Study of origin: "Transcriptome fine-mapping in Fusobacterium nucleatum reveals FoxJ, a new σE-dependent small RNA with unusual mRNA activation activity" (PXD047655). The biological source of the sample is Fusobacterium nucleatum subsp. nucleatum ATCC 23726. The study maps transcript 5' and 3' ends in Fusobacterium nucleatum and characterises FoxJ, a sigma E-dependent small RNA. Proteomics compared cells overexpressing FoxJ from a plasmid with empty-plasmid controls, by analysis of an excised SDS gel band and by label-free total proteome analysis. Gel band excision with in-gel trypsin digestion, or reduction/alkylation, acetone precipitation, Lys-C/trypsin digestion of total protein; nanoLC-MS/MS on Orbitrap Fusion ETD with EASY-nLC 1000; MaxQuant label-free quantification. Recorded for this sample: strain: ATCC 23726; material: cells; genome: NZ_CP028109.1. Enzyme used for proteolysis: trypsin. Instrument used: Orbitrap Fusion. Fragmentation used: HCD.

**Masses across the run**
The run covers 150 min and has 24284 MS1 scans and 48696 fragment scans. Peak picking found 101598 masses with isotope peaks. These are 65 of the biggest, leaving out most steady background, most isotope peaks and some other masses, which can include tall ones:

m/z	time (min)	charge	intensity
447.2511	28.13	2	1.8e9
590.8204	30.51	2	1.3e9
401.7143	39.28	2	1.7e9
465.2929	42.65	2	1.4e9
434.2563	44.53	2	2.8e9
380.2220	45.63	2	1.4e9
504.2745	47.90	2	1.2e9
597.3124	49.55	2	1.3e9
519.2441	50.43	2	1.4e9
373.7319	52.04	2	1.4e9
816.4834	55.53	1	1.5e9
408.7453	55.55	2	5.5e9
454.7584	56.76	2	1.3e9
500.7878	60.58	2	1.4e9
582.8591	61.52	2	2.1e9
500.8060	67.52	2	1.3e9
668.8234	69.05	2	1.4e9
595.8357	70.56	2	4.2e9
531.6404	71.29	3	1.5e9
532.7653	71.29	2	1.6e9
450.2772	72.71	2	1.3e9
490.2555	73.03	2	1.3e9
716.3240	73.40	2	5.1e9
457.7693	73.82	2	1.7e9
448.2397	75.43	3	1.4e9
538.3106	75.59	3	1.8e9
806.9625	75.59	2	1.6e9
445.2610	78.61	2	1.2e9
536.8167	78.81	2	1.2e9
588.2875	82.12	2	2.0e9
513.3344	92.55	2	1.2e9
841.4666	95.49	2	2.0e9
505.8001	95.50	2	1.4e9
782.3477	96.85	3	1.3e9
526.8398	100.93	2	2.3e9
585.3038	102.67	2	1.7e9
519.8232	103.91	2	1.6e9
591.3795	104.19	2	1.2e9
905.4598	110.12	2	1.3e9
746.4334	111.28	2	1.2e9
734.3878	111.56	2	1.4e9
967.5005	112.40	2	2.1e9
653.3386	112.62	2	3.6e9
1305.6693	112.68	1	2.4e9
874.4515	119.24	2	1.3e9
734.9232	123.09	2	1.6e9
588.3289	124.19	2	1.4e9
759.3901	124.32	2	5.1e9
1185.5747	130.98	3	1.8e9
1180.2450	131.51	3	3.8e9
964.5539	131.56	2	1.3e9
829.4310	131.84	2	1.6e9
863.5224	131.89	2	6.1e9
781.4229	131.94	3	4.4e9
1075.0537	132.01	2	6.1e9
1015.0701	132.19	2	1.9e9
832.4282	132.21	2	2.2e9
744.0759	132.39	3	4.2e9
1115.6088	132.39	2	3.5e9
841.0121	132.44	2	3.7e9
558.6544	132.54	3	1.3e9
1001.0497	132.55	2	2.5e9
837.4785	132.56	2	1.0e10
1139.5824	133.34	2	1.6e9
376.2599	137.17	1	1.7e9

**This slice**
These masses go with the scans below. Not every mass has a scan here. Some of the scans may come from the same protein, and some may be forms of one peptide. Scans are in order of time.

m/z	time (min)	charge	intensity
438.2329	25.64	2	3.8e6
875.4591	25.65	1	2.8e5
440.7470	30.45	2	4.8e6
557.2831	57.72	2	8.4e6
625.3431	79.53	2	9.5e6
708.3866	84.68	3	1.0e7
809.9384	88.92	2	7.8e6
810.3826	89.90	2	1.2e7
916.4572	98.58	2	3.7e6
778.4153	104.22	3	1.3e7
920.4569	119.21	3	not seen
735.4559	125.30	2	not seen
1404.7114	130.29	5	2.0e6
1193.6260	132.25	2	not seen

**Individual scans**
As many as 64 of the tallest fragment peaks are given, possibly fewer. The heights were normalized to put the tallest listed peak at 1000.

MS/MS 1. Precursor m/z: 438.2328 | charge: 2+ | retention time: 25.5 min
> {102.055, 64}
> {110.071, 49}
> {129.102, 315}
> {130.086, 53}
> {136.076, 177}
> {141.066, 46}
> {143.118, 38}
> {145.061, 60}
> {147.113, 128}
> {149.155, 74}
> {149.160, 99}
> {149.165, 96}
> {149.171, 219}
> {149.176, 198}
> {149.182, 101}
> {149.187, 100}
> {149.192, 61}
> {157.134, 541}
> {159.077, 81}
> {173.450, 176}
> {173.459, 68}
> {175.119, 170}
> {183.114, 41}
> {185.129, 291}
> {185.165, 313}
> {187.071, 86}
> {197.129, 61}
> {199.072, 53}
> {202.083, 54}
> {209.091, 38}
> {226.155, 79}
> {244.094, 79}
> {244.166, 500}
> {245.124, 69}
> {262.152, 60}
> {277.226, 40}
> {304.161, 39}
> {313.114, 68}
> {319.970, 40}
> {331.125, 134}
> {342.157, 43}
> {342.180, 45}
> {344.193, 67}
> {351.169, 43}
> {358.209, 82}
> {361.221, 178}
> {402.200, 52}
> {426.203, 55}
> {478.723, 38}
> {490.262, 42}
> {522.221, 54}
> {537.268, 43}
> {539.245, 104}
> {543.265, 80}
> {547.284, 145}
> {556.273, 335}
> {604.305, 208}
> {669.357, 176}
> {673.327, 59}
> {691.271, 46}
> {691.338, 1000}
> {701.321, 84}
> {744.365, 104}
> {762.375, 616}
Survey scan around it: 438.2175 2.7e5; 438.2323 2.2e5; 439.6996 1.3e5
Peak assignments:
691.34	y7+
762.38	y8+
157.13	a2+
244.17	a3+
185.13	b2+
604.31	y6+
361.22	y3+
175.12	y1+
547.28	y5+
331.13	int SGGE
744.37	y8-H2O+
187.07	int GE
159.08	int AS
244.09	int GGE
245.12	y2-NH3+
344.19	y3-NH3+
102.06	imm E
145.06	int SG
262.15	y2+
673.33	y7-H2O+
202.08	int SGG
141.07	int AS-H2O
490.26	y4+
Best candidate: IASGGEVSR
Conf.: 0.99
Other possibilities: none in contention

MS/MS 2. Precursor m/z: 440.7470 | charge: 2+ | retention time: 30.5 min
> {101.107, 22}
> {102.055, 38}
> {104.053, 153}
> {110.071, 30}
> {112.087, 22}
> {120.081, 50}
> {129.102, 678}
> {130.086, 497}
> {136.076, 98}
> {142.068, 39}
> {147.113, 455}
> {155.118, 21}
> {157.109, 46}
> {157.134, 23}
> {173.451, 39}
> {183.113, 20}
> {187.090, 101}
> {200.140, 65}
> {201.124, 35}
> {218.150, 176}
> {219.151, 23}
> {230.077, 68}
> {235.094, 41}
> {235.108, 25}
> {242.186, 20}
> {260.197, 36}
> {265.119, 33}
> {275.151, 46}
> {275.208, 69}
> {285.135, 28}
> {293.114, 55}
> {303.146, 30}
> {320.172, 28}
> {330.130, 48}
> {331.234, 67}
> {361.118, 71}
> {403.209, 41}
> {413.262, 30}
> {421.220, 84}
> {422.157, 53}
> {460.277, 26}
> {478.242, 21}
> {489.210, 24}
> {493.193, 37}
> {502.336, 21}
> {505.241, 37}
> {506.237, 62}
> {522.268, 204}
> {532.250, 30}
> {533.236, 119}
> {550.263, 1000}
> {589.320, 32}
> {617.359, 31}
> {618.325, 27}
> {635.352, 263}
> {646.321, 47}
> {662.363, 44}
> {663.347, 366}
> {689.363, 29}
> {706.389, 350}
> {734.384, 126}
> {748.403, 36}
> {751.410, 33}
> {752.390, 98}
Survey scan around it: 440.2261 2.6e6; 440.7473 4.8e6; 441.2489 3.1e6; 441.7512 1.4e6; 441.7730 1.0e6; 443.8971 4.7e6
Peak assignments:
550.26	b4+
129.10	y1-H2O+
130.09	y1-NH3+
147.11	y1+
663.35	b5+
706.39	a6+
635.35	a5+
522.27	a4+
218.15	y2+
734.38	b6+
533.24	b4-NH3+
136.08	imm Y
421.22	b3+
331.23	y3+
200.14	y2-H2O+
646.32	b5-NH3+
403.21	b3-H2O+
102.06	imm E
201.12	y2-NH3+
265.12	int YT
532.25	b4-H2O+
303.15	b2-NH3+
320.17	b2+
460.28	y4+
112.09	imm R-NH3
101.11	imm K
Best candidate: RYTELAK
Conf.: 0.99
Other possibilities: none in contention

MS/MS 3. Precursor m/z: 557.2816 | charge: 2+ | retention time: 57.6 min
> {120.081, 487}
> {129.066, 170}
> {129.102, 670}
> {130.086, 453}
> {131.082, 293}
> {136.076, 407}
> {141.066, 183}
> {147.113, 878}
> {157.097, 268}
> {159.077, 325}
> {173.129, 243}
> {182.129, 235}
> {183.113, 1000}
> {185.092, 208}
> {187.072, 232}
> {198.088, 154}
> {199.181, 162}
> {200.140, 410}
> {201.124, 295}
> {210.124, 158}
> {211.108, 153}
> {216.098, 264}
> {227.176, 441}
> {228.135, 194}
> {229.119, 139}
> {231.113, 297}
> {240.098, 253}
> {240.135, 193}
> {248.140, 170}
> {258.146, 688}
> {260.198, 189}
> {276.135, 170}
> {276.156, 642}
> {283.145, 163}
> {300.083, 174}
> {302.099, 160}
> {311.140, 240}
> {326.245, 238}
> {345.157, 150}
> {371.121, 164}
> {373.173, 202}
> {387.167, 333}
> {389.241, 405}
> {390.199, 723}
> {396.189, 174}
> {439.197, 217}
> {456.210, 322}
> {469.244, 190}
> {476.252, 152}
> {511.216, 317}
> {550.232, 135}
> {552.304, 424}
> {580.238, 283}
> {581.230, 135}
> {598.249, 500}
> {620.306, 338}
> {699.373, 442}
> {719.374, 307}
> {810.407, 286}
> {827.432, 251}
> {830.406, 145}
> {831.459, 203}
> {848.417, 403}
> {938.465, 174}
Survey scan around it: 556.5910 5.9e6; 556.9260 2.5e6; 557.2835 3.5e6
Peak assignments:
147.11	y1+
258.15	y2-H2O+
129.10	y1-H2O+
276.16	y2+
120.08	imm F
130.09	y1-NH3+
699.37	y5+
552.30	y4+
136.08	imm Y
389.24	y3+
159.08	b2+
131.08	a2+
810.41	y6-NH3+
827.43	y6+
439.20	int QFY
469.24	y7-H2O++
141.07	b2-H2O+
938.47	y7-NH3+
Best candidate: ASQQFYIEK
Conf.: 0.99
Other possibilities: none in contention

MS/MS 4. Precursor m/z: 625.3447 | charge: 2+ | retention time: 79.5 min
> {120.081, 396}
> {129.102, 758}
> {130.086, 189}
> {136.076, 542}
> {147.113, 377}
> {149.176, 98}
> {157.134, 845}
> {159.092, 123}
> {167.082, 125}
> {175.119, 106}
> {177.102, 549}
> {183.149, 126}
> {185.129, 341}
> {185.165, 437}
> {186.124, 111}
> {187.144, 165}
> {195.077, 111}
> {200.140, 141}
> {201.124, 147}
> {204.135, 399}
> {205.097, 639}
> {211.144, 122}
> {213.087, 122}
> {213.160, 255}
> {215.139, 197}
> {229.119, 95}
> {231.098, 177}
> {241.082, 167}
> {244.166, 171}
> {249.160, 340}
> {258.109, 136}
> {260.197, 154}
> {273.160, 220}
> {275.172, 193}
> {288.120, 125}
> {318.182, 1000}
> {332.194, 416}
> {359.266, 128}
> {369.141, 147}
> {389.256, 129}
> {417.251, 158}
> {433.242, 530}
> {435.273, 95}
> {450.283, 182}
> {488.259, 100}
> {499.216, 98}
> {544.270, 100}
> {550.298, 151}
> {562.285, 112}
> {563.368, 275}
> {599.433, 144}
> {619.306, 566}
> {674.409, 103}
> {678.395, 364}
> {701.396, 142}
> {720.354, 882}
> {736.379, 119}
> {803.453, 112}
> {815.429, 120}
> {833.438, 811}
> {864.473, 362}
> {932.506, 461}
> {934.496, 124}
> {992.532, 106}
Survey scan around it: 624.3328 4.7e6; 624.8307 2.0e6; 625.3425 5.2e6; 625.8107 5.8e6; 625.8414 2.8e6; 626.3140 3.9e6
Peak assignments:
318.18	b3+
720.35	y8+
833.44	y9+
129.10	y1-H2O+
205.10	b2+
619.31	y7+
177.10	a2+
433.24	y5+
932.51	y10+
185.17	int IV-CO
332.19	y4+
204.14	y2+
120.08	imm F
147.11	y1+
213.16	int IV
215.14	int LT
275.17	y3+
130.09	y1-NH3+
231.10	int ET
187.14	int LT-CO
417.25	b4+
389.26	a4+
288.12	int TGE
213.09	int ET-H2O
815.43	y9-H2O+
562.29	y6+
186.12	y2-H2O+
544.27	y6-H2O+
Best candidate: GFIVLTGETGAGK
Conf.: 0.99
Other possibilities: none in contention
Apparently also in the isolation window: AIEMETDVVIK, 2+, precursor 624.33. Ions: b2+ 185.13, y2+ 260.20, y3+ 359.27, y6+ 674.41, y7+ 803.45, y8+ 934.50

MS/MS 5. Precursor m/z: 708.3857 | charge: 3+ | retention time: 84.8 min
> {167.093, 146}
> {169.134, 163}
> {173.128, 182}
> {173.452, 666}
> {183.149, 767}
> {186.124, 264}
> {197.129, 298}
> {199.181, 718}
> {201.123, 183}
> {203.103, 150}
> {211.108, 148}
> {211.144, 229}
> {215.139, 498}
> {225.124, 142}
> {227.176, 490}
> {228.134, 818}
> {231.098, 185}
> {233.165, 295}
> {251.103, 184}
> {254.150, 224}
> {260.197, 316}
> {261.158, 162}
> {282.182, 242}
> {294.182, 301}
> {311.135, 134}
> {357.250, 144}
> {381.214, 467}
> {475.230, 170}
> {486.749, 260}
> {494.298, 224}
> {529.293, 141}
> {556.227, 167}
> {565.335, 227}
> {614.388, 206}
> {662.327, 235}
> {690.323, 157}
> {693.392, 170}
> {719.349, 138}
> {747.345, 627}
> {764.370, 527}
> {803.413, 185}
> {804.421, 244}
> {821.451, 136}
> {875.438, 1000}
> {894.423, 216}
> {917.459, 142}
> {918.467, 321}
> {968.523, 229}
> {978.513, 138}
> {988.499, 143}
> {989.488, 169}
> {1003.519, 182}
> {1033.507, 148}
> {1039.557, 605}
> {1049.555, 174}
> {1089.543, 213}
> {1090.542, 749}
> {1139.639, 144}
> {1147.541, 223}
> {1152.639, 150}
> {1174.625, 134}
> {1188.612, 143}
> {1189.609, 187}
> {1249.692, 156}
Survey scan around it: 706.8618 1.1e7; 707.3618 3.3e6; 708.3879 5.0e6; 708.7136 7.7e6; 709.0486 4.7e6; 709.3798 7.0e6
Peak assignments:
215.14	a2+
614.39	y6+
201.12	y4-NH3++
1139.64	y11+
225.12	b2-H2O+
821.45	y8-NH3+
Best candidate: EIGDNTQIISITHSPVIASK
Conf.: 0.60
Other possibilities: none in contention
Apparently also in the isolation window: EREQFGKPIAFQQAISFK, 3+, precursor 708.71. Ions: y2+ 294.18, y3+ 381.21, y4+ 494.30, y5+ 565.34, b5+ 690.32, y6+ 693.39, b6+ 747.35, b7+ 875.44, y8+ 968.52, y9+ 1039.56, y10+ 1152.64, y11+ 1249.69

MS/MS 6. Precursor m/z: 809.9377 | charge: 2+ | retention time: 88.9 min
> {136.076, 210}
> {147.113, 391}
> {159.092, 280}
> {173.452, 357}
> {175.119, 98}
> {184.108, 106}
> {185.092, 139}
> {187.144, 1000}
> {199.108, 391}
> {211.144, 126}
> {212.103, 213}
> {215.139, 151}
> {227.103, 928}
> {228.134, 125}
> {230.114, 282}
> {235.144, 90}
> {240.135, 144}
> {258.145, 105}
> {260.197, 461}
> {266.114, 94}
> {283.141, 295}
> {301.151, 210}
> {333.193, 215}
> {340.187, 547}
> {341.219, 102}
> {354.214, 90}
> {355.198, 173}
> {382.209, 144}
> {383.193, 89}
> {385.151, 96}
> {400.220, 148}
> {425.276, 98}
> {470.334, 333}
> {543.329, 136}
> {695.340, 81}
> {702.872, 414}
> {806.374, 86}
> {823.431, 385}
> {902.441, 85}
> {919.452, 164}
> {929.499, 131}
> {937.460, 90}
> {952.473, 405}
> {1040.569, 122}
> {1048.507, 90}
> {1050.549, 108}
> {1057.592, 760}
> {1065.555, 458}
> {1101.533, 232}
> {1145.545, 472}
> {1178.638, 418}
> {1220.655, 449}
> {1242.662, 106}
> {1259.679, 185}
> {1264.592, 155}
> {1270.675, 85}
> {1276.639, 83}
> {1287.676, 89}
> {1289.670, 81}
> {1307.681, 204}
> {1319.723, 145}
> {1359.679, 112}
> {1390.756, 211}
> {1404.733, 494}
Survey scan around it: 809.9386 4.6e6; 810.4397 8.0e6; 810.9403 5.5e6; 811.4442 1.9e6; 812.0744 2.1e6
Peak assignments:
187.14	a2+
340.19	int LPE
1404.73	y11+
260.20	y2+
1065.56	y8+
1178.64	y9+
702.87	y11++
952.47	y7+
147.11	y1+
823.43	y6+
136.08	imm Y
1307.68	y10+
215.14	b2+
1359.68	b11+
1289.67	y10-H2O+
Best candidate: TLPELIEYREDLK
Conf.: 0.99
Other possibilities: none in contention
Apparently also in the isolation window: QTAVYPNRFPLWK, 2+, precursor 810.44. Ions: b2+ 230.11, b3+ 301.15, y2+ 333.19, b4+ 400.22, y4+ 543.33, y8+ 1057.59, y9+ 1220.66, b11+ 1287.68, y10+ 1319.72, y11+ 1390.76

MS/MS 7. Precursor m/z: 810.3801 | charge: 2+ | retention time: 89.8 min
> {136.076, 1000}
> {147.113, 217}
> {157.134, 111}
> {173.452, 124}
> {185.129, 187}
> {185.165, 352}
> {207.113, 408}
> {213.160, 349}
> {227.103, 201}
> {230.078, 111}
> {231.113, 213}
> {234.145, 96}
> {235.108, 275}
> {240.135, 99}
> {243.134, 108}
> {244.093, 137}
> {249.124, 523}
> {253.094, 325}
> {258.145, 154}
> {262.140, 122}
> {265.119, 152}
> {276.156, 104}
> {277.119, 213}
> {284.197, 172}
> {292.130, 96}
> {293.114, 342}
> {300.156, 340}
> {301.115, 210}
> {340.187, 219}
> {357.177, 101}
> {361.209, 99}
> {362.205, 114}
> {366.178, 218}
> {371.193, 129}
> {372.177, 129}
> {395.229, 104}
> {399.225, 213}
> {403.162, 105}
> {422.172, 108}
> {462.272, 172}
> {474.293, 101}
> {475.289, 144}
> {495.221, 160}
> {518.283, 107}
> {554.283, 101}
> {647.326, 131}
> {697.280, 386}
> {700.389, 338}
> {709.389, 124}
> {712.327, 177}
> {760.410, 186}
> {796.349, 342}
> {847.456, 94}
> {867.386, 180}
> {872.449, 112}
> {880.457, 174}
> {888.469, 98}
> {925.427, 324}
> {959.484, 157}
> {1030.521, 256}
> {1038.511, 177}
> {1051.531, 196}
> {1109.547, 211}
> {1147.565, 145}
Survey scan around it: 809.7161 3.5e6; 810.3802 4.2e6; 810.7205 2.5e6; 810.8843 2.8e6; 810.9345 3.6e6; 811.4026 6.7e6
Peak assignments:
136.08	imm Y
249.12	a2+
147.11	y1+
277.12	b2+
1051.53	y8+
760.41	y6+
258.15	y2-H2O+
647.33	y5+
371.19	int QLE
372.18	int LEE
422.17	b3-H2O+
518.28	y4+
276.16	y2+
888.47	y7+
Best candidate: EFYEYQLEEIEK
Conf.: 0.99
Other possibilities: none in contention

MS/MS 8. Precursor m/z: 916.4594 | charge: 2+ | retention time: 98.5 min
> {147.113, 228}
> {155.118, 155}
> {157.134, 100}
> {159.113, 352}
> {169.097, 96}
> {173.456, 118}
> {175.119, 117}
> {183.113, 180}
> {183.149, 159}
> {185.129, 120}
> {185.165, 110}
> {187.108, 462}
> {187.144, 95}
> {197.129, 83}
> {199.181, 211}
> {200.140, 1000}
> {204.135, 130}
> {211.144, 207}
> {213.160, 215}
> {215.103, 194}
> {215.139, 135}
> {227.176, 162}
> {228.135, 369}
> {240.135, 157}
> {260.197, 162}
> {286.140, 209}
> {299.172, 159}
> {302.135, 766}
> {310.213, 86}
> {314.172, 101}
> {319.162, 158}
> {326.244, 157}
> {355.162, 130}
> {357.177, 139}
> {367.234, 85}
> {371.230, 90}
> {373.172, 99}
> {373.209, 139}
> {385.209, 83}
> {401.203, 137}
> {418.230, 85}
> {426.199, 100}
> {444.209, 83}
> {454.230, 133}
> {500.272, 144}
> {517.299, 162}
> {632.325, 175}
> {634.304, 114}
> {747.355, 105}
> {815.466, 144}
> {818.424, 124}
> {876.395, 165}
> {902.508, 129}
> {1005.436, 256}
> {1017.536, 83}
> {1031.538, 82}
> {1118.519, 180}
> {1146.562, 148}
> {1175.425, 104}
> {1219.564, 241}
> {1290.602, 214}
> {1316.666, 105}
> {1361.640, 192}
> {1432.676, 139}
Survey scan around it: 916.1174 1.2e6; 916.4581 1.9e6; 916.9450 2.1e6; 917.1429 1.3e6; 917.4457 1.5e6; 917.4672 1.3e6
Peak assignments:
1146.56	y10+
815.47	y7+
185.13	b2+
175.12	y1+
1316.67	y12+
314.17	b3+
157.13	a2+
385.21	b4+
1031.54	y9+
Best candidate: ALEAMGIDTDGDEIIIR
Conf.: 0.90
Other possibilities: none in contention
Apparently also in the isolation window: SVDVAAATLEEDDQELK, 2+, precursor 916.94. Ions: y1+ 147.11, b2+ 187.11, y2+ 260.20, b3+ 302.14, b4+ 401.20, y4+ 517.30, y5+ 632.33, y6+ 747.36, y7+ 876.40, y8+ 1005.44, y9+ 1118.52, y10+ 1219.56, y11+ 1290.60, y12+ 1361.64, y13+ 1432.68

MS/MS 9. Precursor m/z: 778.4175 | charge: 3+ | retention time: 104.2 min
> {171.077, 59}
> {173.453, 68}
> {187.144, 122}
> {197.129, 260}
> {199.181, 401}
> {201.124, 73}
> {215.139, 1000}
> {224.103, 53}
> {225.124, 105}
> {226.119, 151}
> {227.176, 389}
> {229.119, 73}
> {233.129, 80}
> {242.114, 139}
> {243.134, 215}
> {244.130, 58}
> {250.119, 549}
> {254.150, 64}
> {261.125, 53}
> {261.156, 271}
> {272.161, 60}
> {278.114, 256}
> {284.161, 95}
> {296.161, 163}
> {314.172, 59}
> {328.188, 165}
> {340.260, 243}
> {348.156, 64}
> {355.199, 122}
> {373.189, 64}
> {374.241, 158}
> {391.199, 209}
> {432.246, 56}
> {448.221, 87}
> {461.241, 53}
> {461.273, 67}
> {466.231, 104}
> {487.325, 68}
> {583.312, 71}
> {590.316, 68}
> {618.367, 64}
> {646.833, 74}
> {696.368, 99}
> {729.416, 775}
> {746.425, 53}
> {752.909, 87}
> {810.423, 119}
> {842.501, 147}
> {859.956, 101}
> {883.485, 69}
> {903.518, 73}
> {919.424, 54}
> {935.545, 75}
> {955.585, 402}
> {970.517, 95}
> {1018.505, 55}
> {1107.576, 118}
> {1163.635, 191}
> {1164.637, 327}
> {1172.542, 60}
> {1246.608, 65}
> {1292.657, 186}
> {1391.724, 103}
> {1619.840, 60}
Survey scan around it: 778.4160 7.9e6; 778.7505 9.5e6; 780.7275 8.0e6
Peak assignments:
215.14	a2+
261.16	y2+
243.13	b2+
1292.66	y11+
328.19	int LVD
296.16	b3-H2O+
374.24	y3+
810.42	y14++
1107.58	y9+
225.12	b2-H2O+
1391.72	y12+
859.96	y15++
696.37	y12++
970.52	y8+
752.91	y13++
646.83	y11++
883.49	y7+
487.33	y4+
373.19	int QML
618.37	y5+
254.15	int IAS-H2O
1619.84	y14+
272.16	int IAS
314.17	b3+
244.13	y2-NH3+
746.43	y6+
Best candidate: EIASTLVDIVGQHSHQMLLNK
Conf.: 0.99
Other possibilities: none in contention
Apparently also in the isolation window: NYIPYSLIESNLK, 2+, precursor 777.41. Ions: b2+ 278.11, b3+ 391.20, y4+ 461.27, y5+ 590.32, y8+ 903.52, y10+ 1163.64

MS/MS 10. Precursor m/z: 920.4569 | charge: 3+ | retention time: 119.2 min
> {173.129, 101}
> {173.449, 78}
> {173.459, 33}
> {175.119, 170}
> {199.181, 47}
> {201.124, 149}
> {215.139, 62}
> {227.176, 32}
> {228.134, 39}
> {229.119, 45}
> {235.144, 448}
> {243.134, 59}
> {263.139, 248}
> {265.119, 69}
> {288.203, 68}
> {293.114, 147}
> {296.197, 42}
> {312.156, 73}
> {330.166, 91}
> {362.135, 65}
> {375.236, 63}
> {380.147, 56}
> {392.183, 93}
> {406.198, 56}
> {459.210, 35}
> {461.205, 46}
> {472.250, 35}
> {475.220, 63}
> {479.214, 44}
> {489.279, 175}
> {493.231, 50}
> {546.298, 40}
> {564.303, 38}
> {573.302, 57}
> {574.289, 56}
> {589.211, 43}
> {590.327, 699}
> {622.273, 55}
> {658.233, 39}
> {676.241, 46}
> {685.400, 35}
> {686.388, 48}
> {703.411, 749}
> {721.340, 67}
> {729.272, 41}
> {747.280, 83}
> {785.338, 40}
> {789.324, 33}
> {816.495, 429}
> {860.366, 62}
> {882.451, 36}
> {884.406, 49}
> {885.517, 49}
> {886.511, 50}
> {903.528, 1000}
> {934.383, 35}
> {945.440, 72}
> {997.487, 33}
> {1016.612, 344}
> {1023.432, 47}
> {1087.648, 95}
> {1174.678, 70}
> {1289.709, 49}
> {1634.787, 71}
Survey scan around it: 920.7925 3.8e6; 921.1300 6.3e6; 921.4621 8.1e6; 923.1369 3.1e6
Peak assignments:
903.53	y8+
703.41	y6+
590.33	y5+
235.14	a2+
816.50	y7+
1016.61	y9+
263.14	b2+
489.28	y4+
175.12	y1+
201.12	int SL
293.11	int YE
173.13	int SL-CO
1087.65	y10+
392.18	b3+
330.17	int ESL
312.16	int ESL-H2O
1634.79	y15+
1174.68	y11+
265.12	int YE-CO
288.20	y2+
721.34	b6+
362.14	int YES-H2O
375.24	y3+
215.14	int IT
243.13	int LE
573.30	y5-NH3+
380.15	int YES
406.20	int LEY
574.29	b5-H2O+
493.23	int YESL
1289.71	y12+
884.41	b7+
885.52	y8-H2O+
686.39	y6-NH3+
199.18	int LI-CO
461.21	b4-H2O+
479.21	b4+
472.25	y4-NH3+
459.21	int ESLE
685.40	y6-H2O+
997.49	b8+
227.18	int LI
Best candidate: VYESLEYLKDDDDSALSLITNSIR
Conf.: 0.99
Other possibilities: none in contention

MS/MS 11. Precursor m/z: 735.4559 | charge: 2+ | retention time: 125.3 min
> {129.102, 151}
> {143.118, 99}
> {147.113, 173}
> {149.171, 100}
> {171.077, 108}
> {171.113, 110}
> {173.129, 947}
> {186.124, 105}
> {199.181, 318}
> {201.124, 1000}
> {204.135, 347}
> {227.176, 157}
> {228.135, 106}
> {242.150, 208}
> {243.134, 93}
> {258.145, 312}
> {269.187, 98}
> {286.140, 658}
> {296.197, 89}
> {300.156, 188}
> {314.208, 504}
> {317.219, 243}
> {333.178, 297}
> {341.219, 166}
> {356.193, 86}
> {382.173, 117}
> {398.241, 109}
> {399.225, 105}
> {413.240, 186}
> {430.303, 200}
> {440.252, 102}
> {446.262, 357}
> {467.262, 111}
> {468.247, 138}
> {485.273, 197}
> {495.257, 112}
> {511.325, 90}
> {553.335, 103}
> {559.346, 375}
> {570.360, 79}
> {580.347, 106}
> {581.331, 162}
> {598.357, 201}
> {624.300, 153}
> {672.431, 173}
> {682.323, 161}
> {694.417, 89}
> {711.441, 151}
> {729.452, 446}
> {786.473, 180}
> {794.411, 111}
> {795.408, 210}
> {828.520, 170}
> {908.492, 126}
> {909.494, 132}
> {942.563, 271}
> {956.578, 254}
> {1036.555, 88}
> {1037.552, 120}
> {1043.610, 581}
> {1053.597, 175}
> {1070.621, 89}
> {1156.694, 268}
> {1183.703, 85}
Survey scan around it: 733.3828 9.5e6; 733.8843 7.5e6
Peak assignments:
201.12	b2+
173.13	a2+
1043.61	y10+
314.21	b3+
559.35	y5+
446.26	y4+
199.18	int II-CO
258.15	y2-H2O+
333.18	y3+
1156.69	y11+
956.58	y9+
300.16	int IGE
413.24	int LIGE
786.47	y7+
672.43	y6+
147.11	y1+
341.22	int INL
227.18	int II
129.10	y1-H2O+
171.11	int GI
398.24	int GINL
228.14	int IN
553.34	b6-H2O+
143.12	int GI-CO
296.20	b3-H2O+
Best candidate: SIILSGINLLIGEK
Conf.: 0.90
Other possibilities: none in contention

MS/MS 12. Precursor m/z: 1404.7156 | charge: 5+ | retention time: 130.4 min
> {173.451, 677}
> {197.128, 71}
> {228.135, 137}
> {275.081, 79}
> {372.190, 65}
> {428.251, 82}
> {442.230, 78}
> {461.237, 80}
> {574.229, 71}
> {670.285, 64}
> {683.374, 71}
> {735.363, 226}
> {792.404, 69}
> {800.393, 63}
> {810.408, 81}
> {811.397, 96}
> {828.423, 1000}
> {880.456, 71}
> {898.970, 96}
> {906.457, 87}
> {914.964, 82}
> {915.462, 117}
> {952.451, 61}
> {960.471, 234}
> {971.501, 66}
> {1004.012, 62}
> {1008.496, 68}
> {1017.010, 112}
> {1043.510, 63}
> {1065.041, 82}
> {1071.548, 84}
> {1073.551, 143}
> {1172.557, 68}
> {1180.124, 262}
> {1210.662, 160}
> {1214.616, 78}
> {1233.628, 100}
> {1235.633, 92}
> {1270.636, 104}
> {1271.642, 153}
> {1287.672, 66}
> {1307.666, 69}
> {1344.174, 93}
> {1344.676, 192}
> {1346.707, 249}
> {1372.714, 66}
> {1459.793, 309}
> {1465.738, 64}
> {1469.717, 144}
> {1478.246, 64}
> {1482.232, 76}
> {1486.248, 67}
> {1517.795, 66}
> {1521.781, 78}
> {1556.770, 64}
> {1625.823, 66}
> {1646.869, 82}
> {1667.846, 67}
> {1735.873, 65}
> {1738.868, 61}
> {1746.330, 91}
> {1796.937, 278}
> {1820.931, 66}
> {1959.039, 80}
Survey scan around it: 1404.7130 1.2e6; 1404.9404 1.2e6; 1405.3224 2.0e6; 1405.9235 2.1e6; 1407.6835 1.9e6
Peak assignments: no assignments
Best candidate: not identified

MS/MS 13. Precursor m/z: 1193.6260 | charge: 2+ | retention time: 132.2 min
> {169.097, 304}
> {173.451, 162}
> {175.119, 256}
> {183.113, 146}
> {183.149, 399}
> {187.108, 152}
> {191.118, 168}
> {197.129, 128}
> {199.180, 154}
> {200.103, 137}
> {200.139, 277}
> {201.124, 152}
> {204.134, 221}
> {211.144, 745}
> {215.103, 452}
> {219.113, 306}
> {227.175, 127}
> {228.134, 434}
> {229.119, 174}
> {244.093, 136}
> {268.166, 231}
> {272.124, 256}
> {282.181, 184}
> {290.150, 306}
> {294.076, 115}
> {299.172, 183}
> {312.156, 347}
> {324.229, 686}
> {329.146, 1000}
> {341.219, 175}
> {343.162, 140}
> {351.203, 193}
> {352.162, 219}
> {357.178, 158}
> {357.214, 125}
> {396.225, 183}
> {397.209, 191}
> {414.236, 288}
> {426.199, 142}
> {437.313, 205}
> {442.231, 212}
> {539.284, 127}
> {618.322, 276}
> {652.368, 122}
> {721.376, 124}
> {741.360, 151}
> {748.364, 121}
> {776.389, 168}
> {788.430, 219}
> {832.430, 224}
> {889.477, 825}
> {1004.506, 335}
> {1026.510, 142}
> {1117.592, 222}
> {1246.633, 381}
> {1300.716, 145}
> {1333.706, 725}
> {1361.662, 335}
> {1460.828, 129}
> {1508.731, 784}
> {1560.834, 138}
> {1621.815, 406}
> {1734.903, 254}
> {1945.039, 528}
Peak assignments:
329.15	b3+
889.48	y9+
1508.73	y14+
324.23	int IPI
1945.04	y18+
215.10	b2+
228.13	int GIG
1621.82	y15+
1246.63	y12+
1004.51	y10+
1361.66	y13+
414.24	a4+
618.32	y6+
175.12	y1+
1734.90	y16+
1117.59	y11+
788.43	y8+
442.23	b4+
437.31	int IPIL
357.18	int IGGE
187.11	a2+
343.16	int DNI
244.09	int GGE
539.28	b5+
652.37	b6+
Best candidate: VDNIPILIFDEIDTGIGGETVR
Conf.: 0.99
Other possibilities: none in contention

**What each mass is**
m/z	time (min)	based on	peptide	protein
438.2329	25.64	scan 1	IASGGEVSR	recN
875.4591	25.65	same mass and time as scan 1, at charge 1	IASGGEVSR	recN
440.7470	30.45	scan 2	RYTELAK	recN
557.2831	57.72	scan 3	ASQQFYIEK	recN
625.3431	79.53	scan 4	GFIVLTGETGAGK	recN
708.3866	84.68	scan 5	EIGDNTQIISITHSPVIASK (uncertain)	recN, if the peptide is right
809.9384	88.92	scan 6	TLPELIEYREDLK	recN
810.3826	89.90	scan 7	EFYEYQLEEIEK	recN
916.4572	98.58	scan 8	ALEAMGIDTDGDEIIIR	recN
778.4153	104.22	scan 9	EIASTLVDIVGQHSHQMLLNK	recN
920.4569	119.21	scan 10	VYESLEYLKDDDDSALSLITNSIR	recN
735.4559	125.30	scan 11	SIILSGINLLIGEK	recN
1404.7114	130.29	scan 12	unknown	-
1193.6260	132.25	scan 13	VDNIPILIFDEIDTGIGGETVR	recN

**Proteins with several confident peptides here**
- Scans 1, 2, 3, 4, 6, 7, 8, 9, 10, 11 and 13: 11 peptides of DNA repair protein RecN (recN, D5RDZ1). These scans cover residues 28-54, 82-98, 123-143, 194-205, 233-256, 267-273, 323-335, 434-442, 454-475 and 503-511 of its 558 residues. Scan 5 may belong here too.